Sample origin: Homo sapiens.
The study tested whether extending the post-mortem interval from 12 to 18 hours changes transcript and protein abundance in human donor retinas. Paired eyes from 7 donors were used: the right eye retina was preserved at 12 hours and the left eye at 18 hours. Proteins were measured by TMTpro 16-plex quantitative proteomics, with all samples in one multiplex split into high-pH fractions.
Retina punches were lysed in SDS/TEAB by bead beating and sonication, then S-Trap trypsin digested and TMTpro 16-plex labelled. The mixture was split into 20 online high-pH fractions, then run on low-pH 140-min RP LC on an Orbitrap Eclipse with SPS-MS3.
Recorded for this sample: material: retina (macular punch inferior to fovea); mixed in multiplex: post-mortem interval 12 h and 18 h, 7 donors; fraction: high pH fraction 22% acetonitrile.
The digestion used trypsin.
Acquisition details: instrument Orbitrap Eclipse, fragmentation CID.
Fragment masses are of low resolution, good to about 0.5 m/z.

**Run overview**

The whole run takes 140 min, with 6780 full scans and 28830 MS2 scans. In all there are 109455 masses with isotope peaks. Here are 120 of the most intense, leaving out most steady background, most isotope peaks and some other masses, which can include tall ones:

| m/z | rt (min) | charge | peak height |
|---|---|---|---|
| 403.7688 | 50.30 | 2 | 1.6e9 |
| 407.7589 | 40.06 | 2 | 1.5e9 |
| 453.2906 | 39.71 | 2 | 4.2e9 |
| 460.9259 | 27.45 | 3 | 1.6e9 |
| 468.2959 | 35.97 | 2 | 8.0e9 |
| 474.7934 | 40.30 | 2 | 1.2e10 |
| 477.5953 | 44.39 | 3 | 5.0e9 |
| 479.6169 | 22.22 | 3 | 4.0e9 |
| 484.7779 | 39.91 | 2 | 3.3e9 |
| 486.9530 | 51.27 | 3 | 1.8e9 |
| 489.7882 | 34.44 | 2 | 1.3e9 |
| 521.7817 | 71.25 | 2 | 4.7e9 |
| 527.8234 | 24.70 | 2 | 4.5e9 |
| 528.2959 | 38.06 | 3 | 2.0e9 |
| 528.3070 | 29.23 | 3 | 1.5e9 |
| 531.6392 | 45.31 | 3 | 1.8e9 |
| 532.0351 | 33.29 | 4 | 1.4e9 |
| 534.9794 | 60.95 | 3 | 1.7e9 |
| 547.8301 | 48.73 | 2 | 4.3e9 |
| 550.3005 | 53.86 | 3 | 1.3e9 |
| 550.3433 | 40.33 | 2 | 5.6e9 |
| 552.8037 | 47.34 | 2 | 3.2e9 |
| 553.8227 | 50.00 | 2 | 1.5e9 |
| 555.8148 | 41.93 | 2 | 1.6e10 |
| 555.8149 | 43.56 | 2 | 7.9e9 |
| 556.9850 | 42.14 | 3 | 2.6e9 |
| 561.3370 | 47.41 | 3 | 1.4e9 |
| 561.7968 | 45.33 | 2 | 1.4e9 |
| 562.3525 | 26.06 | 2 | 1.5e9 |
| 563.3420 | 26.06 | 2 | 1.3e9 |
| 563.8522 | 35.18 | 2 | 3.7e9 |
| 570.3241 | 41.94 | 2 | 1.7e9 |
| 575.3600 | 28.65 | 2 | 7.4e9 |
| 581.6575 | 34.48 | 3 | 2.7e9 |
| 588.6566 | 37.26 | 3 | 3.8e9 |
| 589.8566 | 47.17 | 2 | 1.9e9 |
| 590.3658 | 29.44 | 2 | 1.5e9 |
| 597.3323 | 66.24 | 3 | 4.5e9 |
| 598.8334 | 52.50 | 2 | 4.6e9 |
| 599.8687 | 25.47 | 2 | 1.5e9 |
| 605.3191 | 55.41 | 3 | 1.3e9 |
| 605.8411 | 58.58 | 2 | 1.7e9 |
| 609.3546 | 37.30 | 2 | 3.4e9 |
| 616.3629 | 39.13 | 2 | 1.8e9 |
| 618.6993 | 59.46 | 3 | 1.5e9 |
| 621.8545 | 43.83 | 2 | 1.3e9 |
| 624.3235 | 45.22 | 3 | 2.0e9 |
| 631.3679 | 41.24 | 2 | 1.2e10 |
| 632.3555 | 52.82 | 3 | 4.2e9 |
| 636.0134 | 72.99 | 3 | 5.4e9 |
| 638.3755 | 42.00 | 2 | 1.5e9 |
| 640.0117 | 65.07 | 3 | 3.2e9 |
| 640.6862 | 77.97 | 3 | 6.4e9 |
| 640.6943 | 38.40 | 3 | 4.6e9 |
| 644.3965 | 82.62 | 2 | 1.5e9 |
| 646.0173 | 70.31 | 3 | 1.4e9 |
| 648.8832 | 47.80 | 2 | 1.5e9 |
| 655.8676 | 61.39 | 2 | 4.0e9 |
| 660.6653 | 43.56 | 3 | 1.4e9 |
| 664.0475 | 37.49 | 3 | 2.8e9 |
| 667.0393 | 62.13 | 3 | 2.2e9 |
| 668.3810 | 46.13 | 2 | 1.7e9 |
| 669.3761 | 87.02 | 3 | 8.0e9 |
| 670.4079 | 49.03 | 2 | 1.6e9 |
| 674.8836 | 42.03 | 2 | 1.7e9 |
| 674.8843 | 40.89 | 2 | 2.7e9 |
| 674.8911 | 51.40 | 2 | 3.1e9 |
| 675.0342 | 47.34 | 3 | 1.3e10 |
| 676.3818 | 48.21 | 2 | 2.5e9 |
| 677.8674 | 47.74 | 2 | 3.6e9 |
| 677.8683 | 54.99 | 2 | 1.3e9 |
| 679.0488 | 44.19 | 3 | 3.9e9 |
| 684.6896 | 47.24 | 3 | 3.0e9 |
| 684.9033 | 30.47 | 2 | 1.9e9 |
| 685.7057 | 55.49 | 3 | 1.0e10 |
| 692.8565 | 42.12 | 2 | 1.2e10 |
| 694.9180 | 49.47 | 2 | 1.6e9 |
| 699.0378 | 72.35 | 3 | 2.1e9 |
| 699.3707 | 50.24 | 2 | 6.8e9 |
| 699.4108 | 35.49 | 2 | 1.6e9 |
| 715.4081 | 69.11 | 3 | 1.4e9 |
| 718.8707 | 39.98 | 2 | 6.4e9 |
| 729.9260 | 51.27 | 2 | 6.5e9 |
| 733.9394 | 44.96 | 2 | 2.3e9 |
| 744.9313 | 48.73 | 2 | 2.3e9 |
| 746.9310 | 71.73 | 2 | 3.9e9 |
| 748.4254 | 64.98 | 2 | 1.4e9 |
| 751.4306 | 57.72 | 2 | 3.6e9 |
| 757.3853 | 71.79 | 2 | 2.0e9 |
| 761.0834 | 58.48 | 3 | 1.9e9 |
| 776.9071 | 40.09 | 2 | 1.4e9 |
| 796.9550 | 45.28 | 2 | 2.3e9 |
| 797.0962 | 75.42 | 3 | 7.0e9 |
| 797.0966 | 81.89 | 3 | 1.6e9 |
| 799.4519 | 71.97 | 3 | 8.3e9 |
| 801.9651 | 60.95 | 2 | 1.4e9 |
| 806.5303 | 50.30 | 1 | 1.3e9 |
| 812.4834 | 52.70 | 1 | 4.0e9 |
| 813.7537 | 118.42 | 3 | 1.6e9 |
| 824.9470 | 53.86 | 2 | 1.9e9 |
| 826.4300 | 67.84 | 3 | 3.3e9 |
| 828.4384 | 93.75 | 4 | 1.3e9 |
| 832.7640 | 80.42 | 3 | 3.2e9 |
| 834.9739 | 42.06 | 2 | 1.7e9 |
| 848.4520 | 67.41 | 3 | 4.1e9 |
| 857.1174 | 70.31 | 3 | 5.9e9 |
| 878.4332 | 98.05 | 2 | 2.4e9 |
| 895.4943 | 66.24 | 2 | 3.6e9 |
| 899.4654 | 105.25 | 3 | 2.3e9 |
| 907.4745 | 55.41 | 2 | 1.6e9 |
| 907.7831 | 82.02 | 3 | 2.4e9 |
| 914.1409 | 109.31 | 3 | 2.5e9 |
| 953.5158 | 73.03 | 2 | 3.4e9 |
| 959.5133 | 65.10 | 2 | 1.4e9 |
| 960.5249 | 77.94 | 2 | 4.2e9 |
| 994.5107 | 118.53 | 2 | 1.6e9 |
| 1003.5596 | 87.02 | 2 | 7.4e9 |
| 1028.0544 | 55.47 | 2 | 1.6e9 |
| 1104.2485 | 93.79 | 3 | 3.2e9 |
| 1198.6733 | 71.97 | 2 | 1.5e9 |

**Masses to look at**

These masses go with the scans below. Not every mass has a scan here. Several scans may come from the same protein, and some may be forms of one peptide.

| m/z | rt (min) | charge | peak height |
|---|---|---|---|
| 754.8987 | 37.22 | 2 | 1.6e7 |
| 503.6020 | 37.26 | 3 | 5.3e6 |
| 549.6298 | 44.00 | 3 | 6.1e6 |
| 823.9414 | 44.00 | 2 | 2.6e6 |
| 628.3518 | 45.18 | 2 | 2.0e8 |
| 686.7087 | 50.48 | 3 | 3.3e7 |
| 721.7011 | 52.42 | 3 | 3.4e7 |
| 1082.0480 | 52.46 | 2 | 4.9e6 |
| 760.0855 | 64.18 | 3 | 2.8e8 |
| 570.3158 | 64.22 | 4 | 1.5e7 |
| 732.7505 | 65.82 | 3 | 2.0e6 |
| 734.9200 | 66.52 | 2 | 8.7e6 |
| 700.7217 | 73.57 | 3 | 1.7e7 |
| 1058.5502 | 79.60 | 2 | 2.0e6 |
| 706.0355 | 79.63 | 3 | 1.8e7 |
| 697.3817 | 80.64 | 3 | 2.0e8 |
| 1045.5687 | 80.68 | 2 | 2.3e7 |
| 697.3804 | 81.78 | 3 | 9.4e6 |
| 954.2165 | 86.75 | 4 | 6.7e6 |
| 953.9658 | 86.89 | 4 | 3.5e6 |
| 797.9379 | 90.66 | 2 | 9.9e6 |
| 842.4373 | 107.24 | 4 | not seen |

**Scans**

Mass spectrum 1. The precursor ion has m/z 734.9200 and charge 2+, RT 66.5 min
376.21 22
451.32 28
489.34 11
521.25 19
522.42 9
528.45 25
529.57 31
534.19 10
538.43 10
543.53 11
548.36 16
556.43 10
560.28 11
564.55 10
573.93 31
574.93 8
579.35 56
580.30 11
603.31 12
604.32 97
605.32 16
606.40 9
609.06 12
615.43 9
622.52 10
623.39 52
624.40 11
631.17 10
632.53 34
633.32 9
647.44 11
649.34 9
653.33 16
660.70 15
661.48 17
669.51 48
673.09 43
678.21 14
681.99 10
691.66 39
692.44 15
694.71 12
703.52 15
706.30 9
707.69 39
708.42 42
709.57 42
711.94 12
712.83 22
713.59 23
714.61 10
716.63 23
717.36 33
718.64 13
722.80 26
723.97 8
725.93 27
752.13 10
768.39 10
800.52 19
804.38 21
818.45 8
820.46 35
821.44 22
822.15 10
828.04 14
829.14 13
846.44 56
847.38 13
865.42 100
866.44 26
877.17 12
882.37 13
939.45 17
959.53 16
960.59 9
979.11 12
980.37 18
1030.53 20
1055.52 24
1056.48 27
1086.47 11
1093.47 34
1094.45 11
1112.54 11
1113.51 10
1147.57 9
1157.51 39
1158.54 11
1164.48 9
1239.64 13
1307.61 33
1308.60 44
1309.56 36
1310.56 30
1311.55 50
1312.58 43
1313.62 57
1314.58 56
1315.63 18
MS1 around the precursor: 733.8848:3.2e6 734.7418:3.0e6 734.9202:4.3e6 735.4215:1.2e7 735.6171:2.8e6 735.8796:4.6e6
Explained peaks: y5 623.39, y7 +IE 865.42, y8 +D 980.37, y9 +L 1093.47, b1 +(+304.21)-A 376.21, b2 +L 489.34, b3 +D 604.32, b4 +I 717.36, b5 +E 846.44, b6 +I 959.53, b7 +A 1030.53, p-H2O++ 725.93, y5 13C 624.40, y7 13C 866.44, b6 13C 960.59, y9 13C 1094.45
Best match: (+304.21)-ALDIEIATYR
Certainty: 0.70
Competing matches: (+304.21)-ALDLEIATYR (prob. 0.25)
Leucine and isoleucine cannot be told apart here.

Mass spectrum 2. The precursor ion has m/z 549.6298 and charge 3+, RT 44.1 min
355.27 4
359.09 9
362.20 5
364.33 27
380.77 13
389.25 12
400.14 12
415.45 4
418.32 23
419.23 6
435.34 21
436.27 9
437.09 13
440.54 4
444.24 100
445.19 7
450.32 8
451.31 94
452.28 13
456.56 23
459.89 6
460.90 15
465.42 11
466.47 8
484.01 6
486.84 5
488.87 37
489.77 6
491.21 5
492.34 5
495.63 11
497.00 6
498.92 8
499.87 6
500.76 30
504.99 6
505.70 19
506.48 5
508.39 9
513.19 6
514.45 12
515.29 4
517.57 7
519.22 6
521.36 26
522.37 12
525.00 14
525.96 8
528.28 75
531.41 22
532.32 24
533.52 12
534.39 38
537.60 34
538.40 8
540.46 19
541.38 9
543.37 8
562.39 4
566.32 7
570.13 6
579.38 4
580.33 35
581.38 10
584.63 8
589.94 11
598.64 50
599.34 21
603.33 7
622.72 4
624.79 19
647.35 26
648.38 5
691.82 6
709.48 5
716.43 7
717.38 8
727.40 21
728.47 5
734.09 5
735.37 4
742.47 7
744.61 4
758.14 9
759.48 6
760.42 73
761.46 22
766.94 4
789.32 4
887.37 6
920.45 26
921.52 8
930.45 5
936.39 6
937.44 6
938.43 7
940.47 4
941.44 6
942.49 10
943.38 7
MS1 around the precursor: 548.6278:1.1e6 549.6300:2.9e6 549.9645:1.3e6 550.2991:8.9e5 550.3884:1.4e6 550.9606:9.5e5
Explained peaks: y1 +K(+304.21) 451.31, y2 +E 580.33, y3 +M(+15.99) 727.40, y3++ 364.33, y4 +C(+57.02) 887.37, y4++ 444.24, y5++ +L 500.76, b2 +(+304.21)-VD 519.22, b4 +GA 647.35, b5 +L 760.42, b5++ 380.77, b6 +C(+57.02) 920.45, b6++ 460.90, b7++ +M(+15.99) 534.39, b8++ +E 598.64, b8-H2O++ 589.94, y1 13C 452.28, y2 13C 581.38, b4 13C 648.38, y3 13C 728.47, b5 13C 761.46, b6 13C 921.52
Best match: (+304.21)-VDGALC(+57.02)M(+15.99)EK(+304.21)
Certainty: 0.99

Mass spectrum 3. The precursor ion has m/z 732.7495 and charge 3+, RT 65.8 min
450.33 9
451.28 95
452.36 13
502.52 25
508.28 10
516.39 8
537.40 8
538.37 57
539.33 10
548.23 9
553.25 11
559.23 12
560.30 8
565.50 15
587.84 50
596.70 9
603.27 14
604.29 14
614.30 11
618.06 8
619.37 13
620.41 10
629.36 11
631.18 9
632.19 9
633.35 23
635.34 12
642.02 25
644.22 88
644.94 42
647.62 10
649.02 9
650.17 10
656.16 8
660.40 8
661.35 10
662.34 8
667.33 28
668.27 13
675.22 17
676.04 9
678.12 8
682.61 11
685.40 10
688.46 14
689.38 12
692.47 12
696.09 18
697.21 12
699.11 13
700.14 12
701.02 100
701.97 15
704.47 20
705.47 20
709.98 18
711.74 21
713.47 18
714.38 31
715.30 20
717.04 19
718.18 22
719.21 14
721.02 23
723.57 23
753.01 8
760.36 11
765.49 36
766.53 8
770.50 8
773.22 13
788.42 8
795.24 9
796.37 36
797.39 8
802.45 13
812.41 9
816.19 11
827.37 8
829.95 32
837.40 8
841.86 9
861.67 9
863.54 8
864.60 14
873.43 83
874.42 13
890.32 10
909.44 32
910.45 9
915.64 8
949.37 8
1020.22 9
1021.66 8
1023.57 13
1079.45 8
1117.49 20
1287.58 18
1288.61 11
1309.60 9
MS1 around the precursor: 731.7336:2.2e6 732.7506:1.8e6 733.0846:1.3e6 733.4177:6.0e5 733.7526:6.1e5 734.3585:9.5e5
Explained peaks: y1 +K(+304.21) 451.28, y2 +S 538.37, y3 +E 667.33, y4 +E 796.37, y5 +I 909.44, y11++ 682.61, b3 +(+304.21)-SQV 619.37, b9 1117.49, b9++ 559.23, b10++ +G 587.84, b11 +I 1287.58, b11++ 644.22, b12++ +I 701.02, b13++ +E 765.49, b14++ +E 829.95, b15++ +S 873.43, y1 13C 452.36, y2 13C 539.33, y3 13C 668.27, y4 13C 797.39, y5 13C 910.45, b11 13C 1288.61
Best match: (+304.21)-SQVVDGGGIGIIEESK(+304.21)
Certainty: 0.99

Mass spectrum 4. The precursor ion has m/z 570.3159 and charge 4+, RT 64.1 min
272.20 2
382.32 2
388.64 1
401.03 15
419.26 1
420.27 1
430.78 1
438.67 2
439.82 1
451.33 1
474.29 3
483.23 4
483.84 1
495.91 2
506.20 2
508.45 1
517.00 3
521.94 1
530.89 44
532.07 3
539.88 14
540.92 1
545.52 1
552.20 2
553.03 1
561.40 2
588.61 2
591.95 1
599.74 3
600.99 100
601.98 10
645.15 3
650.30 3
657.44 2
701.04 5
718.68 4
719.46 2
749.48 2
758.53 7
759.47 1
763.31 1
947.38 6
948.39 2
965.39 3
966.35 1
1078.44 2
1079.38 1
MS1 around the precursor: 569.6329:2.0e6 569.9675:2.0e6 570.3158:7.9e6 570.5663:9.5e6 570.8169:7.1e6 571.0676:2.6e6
Explained peaks: y8++ 600.99, y8+++ 401.03, y10++ +SL 701.04, b3 +(+304.21)-ETN(+0.98) 650.30, b6 +LDS 965.39, b7 +L 1078.44, b7++ 539.88, b6-H2O 947.38, b7-H2O++ 530.89, b6-H2O 13C 948.39, b6 13C 966.35, b7 13C 1079.38
Best match: (+304.21)-ETN(+0.98)LDSLPLVDTHSK(+304.21)
Certainty: 0.95

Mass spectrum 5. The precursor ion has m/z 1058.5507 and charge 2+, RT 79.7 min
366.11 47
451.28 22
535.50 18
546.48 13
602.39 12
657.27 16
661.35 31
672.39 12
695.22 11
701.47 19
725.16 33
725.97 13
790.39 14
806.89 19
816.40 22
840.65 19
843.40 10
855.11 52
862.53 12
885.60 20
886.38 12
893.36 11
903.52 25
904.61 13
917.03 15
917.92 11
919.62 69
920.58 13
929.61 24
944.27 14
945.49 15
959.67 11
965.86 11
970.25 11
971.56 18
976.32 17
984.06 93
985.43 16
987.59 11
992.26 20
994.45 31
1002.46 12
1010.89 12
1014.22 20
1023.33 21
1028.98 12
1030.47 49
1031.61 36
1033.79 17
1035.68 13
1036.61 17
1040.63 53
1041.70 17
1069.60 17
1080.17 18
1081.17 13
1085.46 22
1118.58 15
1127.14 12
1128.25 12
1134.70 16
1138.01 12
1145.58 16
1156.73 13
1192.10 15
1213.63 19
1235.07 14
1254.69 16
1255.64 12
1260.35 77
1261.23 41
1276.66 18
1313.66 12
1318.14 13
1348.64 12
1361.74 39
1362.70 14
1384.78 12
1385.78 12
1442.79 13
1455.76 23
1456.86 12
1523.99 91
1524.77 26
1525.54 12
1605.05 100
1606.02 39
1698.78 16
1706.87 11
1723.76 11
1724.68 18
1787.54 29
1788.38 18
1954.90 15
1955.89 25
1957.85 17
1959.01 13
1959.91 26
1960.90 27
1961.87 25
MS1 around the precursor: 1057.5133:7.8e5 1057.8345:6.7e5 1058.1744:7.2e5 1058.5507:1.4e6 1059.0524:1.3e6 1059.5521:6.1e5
Explained peaks: y4 840.65, y5 +M 971.56, y6 +N 1085.46, y7 +Q 1213.63, y9 +EI 1455.76, y11 +QD 1698.78, b2 +(+304.21)-LQ 546.48, b3 +D 661.35, b4 +E 790.39, b5 +I 903.52, b7 +QN 1145.58, b8 +M 1276.66, b9++ +K(+304.21) 855.11, b10++ +E 919.62, b11++ +E 984.06, b5-H2O 885.60, b5 13C 904.61, y9 13C 1456.86
Best match: (+304.21)-LQDEIQNMK(+304.21)EEM
Certainty: 0.99

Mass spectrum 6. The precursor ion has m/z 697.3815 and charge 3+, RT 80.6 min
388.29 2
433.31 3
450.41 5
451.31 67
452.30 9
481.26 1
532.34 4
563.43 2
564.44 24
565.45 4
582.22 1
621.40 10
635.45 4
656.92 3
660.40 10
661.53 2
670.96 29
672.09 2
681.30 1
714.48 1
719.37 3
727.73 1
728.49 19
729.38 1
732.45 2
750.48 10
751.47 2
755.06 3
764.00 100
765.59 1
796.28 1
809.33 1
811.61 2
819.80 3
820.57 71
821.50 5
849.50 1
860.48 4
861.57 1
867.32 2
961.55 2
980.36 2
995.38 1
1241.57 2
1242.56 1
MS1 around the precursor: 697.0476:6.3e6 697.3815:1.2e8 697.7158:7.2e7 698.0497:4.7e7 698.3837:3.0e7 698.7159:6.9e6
Explained peaks: y1 +K(+304.21) 451.31, y2 +L 564.44, y3 +A 635.45, y4 +D 750.48, b2 +(+304.21)-QV 532.34, b3 +Q 660.40, b5 +SL 860.48, b6 +T 961.55, b8 +C(+47.98)E 1241.57, b8++ 621.40, b9++ +V 670.96, b10++ +D 728.49, b11++ +A 764.00, b12++ +L 820.57, b11-H2O++ 755.06, b12-H2O++ 811.61, y1 13C 452.30, b3 13C 661.53, y4 13C 751.47, b5 13C 861.57, b8 13C 1242.56
Best match: (+304.21)-QVQSLTC(+47.98)EVDALK(+304.21)
Certainty: 0.90

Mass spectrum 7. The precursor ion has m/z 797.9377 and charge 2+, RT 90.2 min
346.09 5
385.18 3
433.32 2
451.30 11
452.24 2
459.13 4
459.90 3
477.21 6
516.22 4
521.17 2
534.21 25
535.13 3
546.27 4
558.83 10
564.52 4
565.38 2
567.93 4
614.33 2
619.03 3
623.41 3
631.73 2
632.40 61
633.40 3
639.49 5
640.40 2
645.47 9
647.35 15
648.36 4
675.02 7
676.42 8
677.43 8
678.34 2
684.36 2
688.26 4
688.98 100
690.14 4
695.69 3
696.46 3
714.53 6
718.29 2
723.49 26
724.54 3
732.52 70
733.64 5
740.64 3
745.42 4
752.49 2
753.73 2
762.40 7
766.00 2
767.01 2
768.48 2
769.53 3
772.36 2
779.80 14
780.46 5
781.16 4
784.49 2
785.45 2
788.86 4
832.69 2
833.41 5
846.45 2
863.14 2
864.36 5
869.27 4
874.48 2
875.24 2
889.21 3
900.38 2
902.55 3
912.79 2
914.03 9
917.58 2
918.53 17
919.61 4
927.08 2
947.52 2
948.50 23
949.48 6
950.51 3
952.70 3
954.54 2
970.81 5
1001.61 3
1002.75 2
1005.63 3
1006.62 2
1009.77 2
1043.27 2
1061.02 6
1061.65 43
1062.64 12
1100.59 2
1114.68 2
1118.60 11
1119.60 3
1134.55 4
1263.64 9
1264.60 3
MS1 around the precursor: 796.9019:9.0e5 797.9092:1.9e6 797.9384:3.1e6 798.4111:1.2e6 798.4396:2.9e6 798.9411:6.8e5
Explained peaks: y6 677.43, b2 +(+304.21)-QI 546.27, b3 +V 645.47, b5 +C(+57.02)I 918.53, b6 +S 1005.63, b7 +E 1134.55, b8 +E 1263.64, y6 13C 678.34, b5 13C 919.61, b6 13C 1006.62, b8 13C 1264.60
Best match: (+304.21)-QIVC(+57.02)ISEEISL
Certainty: 0.90

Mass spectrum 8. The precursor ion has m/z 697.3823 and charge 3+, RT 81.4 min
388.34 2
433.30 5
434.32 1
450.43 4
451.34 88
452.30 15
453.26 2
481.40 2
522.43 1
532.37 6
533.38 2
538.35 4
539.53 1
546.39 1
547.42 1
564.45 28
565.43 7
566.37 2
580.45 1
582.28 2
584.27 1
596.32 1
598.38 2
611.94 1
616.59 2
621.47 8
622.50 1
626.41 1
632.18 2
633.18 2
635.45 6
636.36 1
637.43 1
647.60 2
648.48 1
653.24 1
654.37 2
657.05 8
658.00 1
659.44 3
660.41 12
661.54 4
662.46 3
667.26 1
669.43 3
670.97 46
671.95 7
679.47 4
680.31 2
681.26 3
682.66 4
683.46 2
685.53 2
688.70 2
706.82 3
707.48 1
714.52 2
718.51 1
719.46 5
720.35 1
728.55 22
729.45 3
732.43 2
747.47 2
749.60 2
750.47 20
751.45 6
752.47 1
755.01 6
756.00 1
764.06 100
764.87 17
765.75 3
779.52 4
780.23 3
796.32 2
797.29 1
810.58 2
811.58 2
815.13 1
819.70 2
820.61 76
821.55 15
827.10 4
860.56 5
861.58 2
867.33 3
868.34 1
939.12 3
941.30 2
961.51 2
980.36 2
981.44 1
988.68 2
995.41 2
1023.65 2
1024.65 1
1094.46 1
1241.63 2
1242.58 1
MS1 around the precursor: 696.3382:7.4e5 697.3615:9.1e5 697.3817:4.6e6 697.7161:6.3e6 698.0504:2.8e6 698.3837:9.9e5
Same precursor as scan 6. Recurring here: that scan's b9++, b10++, b11++, b12++, y1, y2, y3 and y4.
Explained peaks: y1 +K(+304.21) 451.34, y2 +L 564.45, y3 +A 635.45, y4 +D 750.47, b2 +(+304.21)-QV 532.37, b3 +Q 660.41, b5 +SL 860.56, b8 +TC(+47.98)E 1241.63, b8++ 621.47, b9++ +V 670.97, b10++ +D 728.55, b11++ +A 764.06, b12++ +L 820.61, y4-H2O 732.43, y1 13C 452.30, b2 13C 533.38, y3 13C 636.36, b3 13C 661.54, y4 13C 751.45, b5 13C 861.58, b8 13C 1242.58
Best match: (+304.21)-QVQSLTC(+47.98)EVDALK(+304.21)
Certainty: 0.90

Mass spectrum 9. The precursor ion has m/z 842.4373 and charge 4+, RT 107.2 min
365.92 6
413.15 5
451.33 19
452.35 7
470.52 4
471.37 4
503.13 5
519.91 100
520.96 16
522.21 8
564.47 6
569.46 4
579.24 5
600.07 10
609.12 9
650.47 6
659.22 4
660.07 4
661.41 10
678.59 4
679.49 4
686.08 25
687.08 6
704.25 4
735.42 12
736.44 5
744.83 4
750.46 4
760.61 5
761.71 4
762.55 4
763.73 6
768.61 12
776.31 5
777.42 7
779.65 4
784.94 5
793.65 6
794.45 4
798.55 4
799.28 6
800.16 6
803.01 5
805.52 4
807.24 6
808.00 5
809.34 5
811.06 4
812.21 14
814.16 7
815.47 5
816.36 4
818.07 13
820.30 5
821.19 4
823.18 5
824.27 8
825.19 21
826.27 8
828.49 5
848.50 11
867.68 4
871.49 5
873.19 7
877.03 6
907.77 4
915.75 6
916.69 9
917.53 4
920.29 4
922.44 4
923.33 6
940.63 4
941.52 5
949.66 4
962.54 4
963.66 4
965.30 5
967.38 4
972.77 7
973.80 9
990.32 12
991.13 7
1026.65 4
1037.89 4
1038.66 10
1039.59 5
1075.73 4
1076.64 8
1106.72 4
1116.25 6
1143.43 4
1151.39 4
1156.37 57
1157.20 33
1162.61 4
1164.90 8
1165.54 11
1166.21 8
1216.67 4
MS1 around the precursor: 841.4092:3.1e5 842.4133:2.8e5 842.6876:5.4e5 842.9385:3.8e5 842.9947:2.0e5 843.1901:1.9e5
Explained peaks: y1 +K(+304.21) 451.33, y2 +L 564.47, y3 +P 661.41, y4 +S(+79.97) 828.49, y6 +PL 1038.66, y6++ 519.91, y13++ 916.69, y14++ +F 990.32, b4 735.42, b5 +I 848.50, b9 1216.67, b9++ 609.12, b12++ +TAF 768.61, b13++ +S 812.21, b19++ 1165.54, y6-H3PO4 940.63, y10-H3PO4++ 686.08, y12-H3PO4++ 824.27, b19-H2O++ 1156.37, p-H3PO4++++ 818.07, y1 13C 452.35, b4 13C 736.44, y6 13C 1039.59
Best match: (+304.21)-SDVEIPATVTAFSFEDDTVPLS(+79.97)PLK(+304.21)
Certainty: 0.98

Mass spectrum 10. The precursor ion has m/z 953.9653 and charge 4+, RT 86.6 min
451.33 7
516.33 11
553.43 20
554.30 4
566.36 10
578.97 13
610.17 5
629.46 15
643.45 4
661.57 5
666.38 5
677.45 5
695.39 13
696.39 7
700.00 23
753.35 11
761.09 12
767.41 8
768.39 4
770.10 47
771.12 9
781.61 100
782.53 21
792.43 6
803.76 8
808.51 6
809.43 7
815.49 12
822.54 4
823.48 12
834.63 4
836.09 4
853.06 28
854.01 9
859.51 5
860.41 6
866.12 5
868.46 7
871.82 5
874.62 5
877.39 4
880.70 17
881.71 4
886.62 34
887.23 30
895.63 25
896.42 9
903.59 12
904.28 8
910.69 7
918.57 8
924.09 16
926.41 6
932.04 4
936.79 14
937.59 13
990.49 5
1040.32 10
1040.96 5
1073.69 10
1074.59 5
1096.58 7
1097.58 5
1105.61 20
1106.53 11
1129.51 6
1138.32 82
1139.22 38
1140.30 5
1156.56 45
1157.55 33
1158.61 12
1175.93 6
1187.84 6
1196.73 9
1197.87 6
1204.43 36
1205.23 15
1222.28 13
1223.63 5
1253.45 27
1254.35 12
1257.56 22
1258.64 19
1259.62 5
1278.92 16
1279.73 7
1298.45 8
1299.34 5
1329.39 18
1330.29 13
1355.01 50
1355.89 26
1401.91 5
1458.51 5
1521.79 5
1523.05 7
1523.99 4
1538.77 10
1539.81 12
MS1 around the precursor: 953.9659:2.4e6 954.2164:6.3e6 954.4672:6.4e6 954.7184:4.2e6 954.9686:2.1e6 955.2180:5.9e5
Explained peaks: y5 516.33, y6 +L 629.46, y7 +W 815.49, y10 +PDE 1156.56, y10++ 578.97, y11 +T 1257.56, y14 +PAL 1538.77, y14++ 770.10, y15++ +E 834.63, b8++ 643.45, b9++ +I 700.00, b10++ +Y 781.61, b16++ 1073.69, b17++ +E 1138.32, b19++ +PA 1222.28, b20++ +L 1278.92, b21++ +T 1329.39, y8-H2O 926.41, y14-NH3 1521.79, y10 13C 1157.55, y11 13C 1258.64, y14 13C 1539.81
Best match: (+304.21)-RSDSYQEDIYPMTPGTEPALTPDEWLGGINR
Certainty: 0.90

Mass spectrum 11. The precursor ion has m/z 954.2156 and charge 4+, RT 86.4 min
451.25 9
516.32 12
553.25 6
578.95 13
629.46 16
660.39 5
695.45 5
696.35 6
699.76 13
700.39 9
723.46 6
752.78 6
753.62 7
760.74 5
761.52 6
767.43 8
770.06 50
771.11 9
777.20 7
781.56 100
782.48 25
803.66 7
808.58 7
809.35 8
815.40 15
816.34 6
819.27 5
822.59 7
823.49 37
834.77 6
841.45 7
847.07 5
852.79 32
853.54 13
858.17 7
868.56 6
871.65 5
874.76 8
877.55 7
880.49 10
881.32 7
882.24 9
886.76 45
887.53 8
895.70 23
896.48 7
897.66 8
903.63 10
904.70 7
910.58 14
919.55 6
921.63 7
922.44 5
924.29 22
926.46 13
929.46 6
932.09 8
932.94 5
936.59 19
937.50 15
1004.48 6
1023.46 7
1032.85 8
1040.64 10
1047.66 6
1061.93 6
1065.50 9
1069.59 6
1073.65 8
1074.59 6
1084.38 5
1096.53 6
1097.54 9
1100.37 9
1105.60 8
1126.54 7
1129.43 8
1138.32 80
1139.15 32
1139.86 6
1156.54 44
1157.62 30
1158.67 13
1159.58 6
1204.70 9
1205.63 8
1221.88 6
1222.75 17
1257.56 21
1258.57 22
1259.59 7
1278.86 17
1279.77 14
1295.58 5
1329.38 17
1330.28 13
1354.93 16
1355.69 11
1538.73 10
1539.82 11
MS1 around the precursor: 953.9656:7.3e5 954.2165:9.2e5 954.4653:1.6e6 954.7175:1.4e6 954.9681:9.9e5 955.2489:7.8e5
Explained peaks: y5 516.32, y7 +WL 815.40, y10 +PDE 1156.54, y10++ 578.95, y11 +T 1257.56, y14 +PAL 1538.73, y14++ 770.06, y21++ 1126.54, b9++ 699.76, b10++ +Y 781.56, b12++ +PM 895.70, b16++ 1073.65, b17++ +E 1138.32, b20++ +PAL 1278.86, b21++ +T 1329.38, y8-H2O 926.46, y6 or y11++ 629.46, y7 13C 816.34, y10 13C 1157.62, y14 13C 1539.82
Best match: (+304.21)-RSDSYQEDIYPMTPGTEPALTPDEWLGGINR selected as M+1
Certainty: 0.90

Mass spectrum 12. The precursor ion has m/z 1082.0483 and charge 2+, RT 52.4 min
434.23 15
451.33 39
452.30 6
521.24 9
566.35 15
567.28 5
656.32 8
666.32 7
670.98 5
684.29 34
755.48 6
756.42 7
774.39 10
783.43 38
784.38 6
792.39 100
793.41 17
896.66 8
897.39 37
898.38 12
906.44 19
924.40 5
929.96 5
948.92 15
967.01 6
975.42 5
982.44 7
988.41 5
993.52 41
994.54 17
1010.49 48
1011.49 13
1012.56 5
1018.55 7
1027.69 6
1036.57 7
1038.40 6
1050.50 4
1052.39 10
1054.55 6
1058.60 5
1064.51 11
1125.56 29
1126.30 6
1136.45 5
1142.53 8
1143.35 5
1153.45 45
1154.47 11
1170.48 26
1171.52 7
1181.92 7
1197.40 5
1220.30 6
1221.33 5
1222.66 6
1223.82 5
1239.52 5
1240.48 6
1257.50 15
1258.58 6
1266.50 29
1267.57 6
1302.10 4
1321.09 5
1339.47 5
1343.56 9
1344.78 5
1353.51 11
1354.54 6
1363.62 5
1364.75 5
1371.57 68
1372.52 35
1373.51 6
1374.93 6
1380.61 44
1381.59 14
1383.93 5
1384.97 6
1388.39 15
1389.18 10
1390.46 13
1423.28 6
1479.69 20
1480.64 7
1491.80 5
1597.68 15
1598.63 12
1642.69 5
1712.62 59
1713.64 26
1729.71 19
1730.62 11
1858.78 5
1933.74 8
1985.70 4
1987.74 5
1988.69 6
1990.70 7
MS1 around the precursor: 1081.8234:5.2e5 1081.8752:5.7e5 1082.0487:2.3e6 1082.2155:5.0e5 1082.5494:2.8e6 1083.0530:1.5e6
Explained peaks: y1 +K(+304.21) 451.33, y2 +D 566.35, y4 +PE 792.39, y5 +N 906.44, y6 +S 993.52, y7 +C(+57.02) 1153.45, y8 +L 1266.50, y9 +N 1380.61, y10 +V 1479.69, y11 +Y 1642.69, y12 +S 1729.71, b1 +(+304.21)-E 434.23, b2 +S 521.24, b3 +Y 684.29, b4 +V 783.43, b5 +N 897.39, b6 +L 1010.49, b7 +C(+57.02) 1170.48, b8 +S 1257.50, b9 +N 1371.57, b11 +PE 1597.68, b12 +D 1712.62, y4-H2O 774.39, y6-H2O 975.42, y7-NH3 1136.45, y9-NH3 1363.62, b3-H2O 666.32, b8-H2O 1239.52, b8-NH3 1240.48, b9-H2O 1353.51, a3 656.32, a4 755.48, a7 1142.53, a9 1343.56, y1 13C 452.30, y2 13C 567.28, b4 13C 784.38, y4 13C 793.41, b5 13C 898.38, y6 13C 994.54, b6 13C 1011.49, y7 13C 1154.47, b7 13C 1171.52, b8 13C 1258.58, y8 13C 1267.57, y9-NH3 13C 1364.75, b9 13C 1372.52, y9 13C 1381.59, y10 13C 1480.64, b11 13C 1598.63, b12 13C 1713.64, y12 13C 1730.62
Best match: (+304.21)-ESYVNLC(+57.02)SNPEDK(+304.21)
Certainty: 0.99

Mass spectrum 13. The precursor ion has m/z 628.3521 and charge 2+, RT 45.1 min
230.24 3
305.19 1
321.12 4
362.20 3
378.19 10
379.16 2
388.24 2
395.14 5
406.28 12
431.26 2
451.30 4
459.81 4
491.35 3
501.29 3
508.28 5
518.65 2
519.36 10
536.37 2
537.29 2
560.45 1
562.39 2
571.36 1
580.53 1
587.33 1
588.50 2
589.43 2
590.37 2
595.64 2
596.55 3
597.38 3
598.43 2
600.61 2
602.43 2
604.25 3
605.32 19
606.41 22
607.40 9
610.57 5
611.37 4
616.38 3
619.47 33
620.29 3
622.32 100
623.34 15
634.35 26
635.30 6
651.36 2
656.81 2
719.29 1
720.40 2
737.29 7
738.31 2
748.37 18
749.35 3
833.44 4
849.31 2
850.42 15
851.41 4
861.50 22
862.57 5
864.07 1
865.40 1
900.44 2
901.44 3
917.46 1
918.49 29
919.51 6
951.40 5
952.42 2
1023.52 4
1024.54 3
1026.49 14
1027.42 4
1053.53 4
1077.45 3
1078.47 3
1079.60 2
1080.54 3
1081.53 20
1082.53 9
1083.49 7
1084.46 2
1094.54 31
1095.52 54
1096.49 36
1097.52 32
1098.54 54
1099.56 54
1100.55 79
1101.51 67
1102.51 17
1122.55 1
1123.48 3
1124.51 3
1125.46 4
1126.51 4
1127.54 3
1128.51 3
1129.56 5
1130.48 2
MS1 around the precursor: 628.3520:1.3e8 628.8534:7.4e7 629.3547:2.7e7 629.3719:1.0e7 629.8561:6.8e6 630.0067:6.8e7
Explained peaks: y3 +GYR 395.14, y4 +L 508.28, y5 +N 622.32, y6 +D 737.29, y7 +L 850.42, b1 +(+304.21)-T 406.28, b2 +L 519.36, b3 +D 634.35, b4 +N 748.37, b5 +L 861.50, b6 +G 918.49, b7 +Y 1081.53, y2-NH3 321.12, y5-NH3 605.32, b2-H2O 501.29, b3-H2O 616.38, b6-NH3 901.44, a2 491.35, a3 606.41, a7 1053.53, y3-NH3 or a1 378.19, p-H2O++ 619.47, y5 13C 623.34, b3 13C 635.30, y6 13C 738.31, b4 13C 749.35, y7 13C 851.41, b5 13C 862.57, b6 13C 919.51, b7 13C 1082.53
Best match: (+304.21)-TLDNLGYR
Certainty: 0.99

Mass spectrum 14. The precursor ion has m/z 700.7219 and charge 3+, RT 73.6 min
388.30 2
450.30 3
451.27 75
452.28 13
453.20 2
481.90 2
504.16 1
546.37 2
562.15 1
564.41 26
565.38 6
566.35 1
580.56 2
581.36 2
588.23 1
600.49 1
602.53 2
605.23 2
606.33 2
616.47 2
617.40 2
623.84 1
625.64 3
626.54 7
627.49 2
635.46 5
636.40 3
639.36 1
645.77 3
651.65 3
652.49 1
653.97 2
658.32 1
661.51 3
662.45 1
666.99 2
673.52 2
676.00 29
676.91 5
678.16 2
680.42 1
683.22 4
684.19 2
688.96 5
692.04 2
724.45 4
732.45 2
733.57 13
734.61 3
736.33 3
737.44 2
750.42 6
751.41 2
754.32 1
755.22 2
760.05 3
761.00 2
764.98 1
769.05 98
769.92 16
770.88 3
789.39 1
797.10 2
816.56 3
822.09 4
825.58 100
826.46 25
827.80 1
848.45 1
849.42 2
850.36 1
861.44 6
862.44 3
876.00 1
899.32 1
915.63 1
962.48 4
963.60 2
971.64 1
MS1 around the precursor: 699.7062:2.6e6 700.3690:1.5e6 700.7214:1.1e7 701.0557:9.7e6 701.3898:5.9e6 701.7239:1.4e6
Compared with scan 8, the neutral mass is about 10.02 Da heavier. Shared peaks include scan 8's y1, y2, y3 and y4. Shifted by that mass, divided by the ion's charge: that scan's b9++ to 676.00, b10++ to 733.57, b11++ to 769.05, b12++ to 825.58.
Explained peaks: y1 +K(+304.21) 451.27, y2 +L 564.41, y3 +A 635.46, y4 +D 750.42, y5 +V 849.42, b5 861.44, b6 +T 962.48, b9++ +C(+57.02)EV 676.00, b10++ +D 733.57, b11++ +A 769.05, b12++ +L 825.58, y1 13C 452.28, y2 13C 565.38, y4 13C 751.41, y5 13C 850.36, b5 13C 862.44, b6 13C 963.60
Best match: (+304.21)-QVQ(+0.98)SLTC(+57.02)EVDALK(+304.21)
Certainty: 0.55
Competing matches: (+304.21)-Q(+0.98)VQSLTC(+57.02)EVDALK(+304.21) (prob. 0.45)
The fragments leave the site open.

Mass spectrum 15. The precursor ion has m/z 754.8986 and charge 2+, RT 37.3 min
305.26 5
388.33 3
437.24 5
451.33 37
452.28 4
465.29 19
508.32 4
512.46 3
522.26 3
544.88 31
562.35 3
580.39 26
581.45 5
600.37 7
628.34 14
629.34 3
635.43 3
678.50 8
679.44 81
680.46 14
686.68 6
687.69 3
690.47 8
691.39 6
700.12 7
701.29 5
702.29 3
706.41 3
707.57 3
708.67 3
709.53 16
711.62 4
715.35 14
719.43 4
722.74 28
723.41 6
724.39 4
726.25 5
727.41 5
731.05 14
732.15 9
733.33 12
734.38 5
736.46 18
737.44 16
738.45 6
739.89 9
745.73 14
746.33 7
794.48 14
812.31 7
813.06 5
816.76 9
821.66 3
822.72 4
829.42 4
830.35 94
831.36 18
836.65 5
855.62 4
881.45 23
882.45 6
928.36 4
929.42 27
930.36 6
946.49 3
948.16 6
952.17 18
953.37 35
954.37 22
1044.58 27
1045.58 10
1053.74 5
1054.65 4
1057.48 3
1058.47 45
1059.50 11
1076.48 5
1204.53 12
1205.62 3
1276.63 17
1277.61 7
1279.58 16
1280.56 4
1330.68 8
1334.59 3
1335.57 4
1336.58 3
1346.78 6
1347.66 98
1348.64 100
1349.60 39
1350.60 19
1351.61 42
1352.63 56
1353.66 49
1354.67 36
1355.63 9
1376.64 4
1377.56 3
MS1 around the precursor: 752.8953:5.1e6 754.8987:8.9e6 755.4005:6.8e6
Explained peaks: y1 +K(+304.21) 451.33, y2 +E 580.39, y3 +V 679.44, y4 +D 794.48, y5 +S 881.45, y6 +Y 1044.58, b1 +(+304.21)-C(+57.02) 465.29, b2 +Y 628.34, b3 +S 715.35, b4 +D 830.35, b5 +V 929.42, b6 +E 1058.47, y2-H2O 562.35, b4-H2O 812.31, a1 437.24, a2 600.37, p-H2O++ 745.73, y1 13C 452.28, y2 13C 581.45, b2 13C 629.34, y3 13C 680.46, b4 13C 831.36, y5 13C 882.45, b5 13C 930.36, y6 13C 1045.58, b6 13C 1059.50
Best match: (+304.21)-C(+57.02)YSDVEK(+304.21)
Certainty: 0.99

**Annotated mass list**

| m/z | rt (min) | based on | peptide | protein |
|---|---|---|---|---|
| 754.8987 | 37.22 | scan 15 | (+304.21)-C(+57.02)YSDVEK(+304.21) | HPX |
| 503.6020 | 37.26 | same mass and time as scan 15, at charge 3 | (+304.21)-C(+57.02)YSDVEK(+304.21) | HPX |
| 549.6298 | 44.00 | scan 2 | (+304.21)-VDGALC(+57.02)M(+15.99)EK(+304.21) | HPX |
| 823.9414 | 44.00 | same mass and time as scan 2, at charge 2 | (+304.21)-VDGALC(+57.02)M(+15.99)EK(+304.21) | HPX |
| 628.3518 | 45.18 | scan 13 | (+304.21)-TLDNLGYR | ADD3 |
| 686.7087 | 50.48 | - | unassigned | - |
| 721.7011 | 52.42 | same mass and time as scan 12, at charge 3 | (+304.21)-ESYVNLC(+57.02)SNPEDK(+304.21) | CUL5 |
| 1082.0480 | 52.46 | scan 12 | (+304.21)-ESYVNLC(+57.02)SNPEDK(+304.21) | CUL5 |
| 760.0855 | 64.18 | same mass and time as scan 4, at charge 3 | (+304.21)-ETN(+0.98)LDSLPLVDTHSK(+304.21) | VIM |
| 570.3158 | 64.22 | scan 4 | (+304.21)-ETN(+0.98)LDSLPLVDTHSK(+304.21) | VIM |
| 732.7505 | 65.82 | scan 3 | (+304.21)-SQVVDGGGIGIIEESK(+304.21) | PTGR2 |
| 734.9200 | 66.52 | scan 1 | (+304.21)-ALDIEIATYR (I or L uncertain) | VIM (or a close relative) |
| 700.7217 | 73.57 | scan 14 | (+304.21)-QVQ(+0.98)SLTC(+57.02)EVDALK(+304.21) (site uncertain) | VIM |
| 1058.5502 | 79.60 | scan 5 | (+304.21)-LQDEIQNMK(+304.21)EEM | VIM |
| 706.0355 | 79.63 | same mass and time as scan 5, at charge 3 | (+304.21)-LQDEIQNMK(+304.21)EEM | VIM |
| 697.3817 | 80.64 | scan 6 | (+304.21)-QVQSLTC(+47.98)EVDALK(+304.21) | VIM |
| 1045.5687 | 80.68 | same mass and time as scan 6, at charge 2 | (+304.21)-QVQSLTC(+47.98)EVDALK(+304.21) | VIM |
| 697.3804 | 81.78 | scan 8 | (+304.21)-QVQSLTC(+47.98)EVDALK(+304.21) | VIM |
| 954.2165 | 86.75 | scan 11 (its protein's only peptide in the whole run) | (+304.21)-RSDSYQEDIYPMTPGTEPALTPDEWLGGINR selected as M+1 | CORO2B (rests on one peptide) |
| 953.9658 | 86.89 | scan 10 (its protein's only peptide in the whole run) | (+304.21)-RSDSYQEDIYPMTPGTEPALTPDEWLGGINR | CORO2B (rests on one peptide) |
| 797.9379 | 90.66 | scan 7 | (+304.21)-QIVC(+57.02)ISEEISL | PTGR2 |
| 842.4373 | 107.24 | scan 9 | (+304.21)-SDVEIPATVTAFSFEDDTVPLS(+79.97)PLK(+304.21) | ADD3 |

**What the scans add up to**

- Scans 1, 4, 5, 6, 8 and 14: 4 peptides of Vimentin (VIM, P08670). These scans cover residues 322-334, 365-376, 392-401 and 425-439 of its 466 residues. 1 of the peptides could also come from a close relative.
- Scans 2 and 15: 2 peptides of Hemopexin (HPX, P02790). These scans cover residues 403-411 and 435-441 of its 462 residues.
- Scans 3 and 7: 2 peptides of Prostaglandin reductase 2 (PTGR2, Q8N8N7). These scans cover residues 71-86 and 341-351 of its 351 residues.
- Scans 9 and 13: 2 peptides of Gamma-adducin (ADD3, Q9UEY8). These scans cover residues 377-384 and 402-426 of its 706 residues.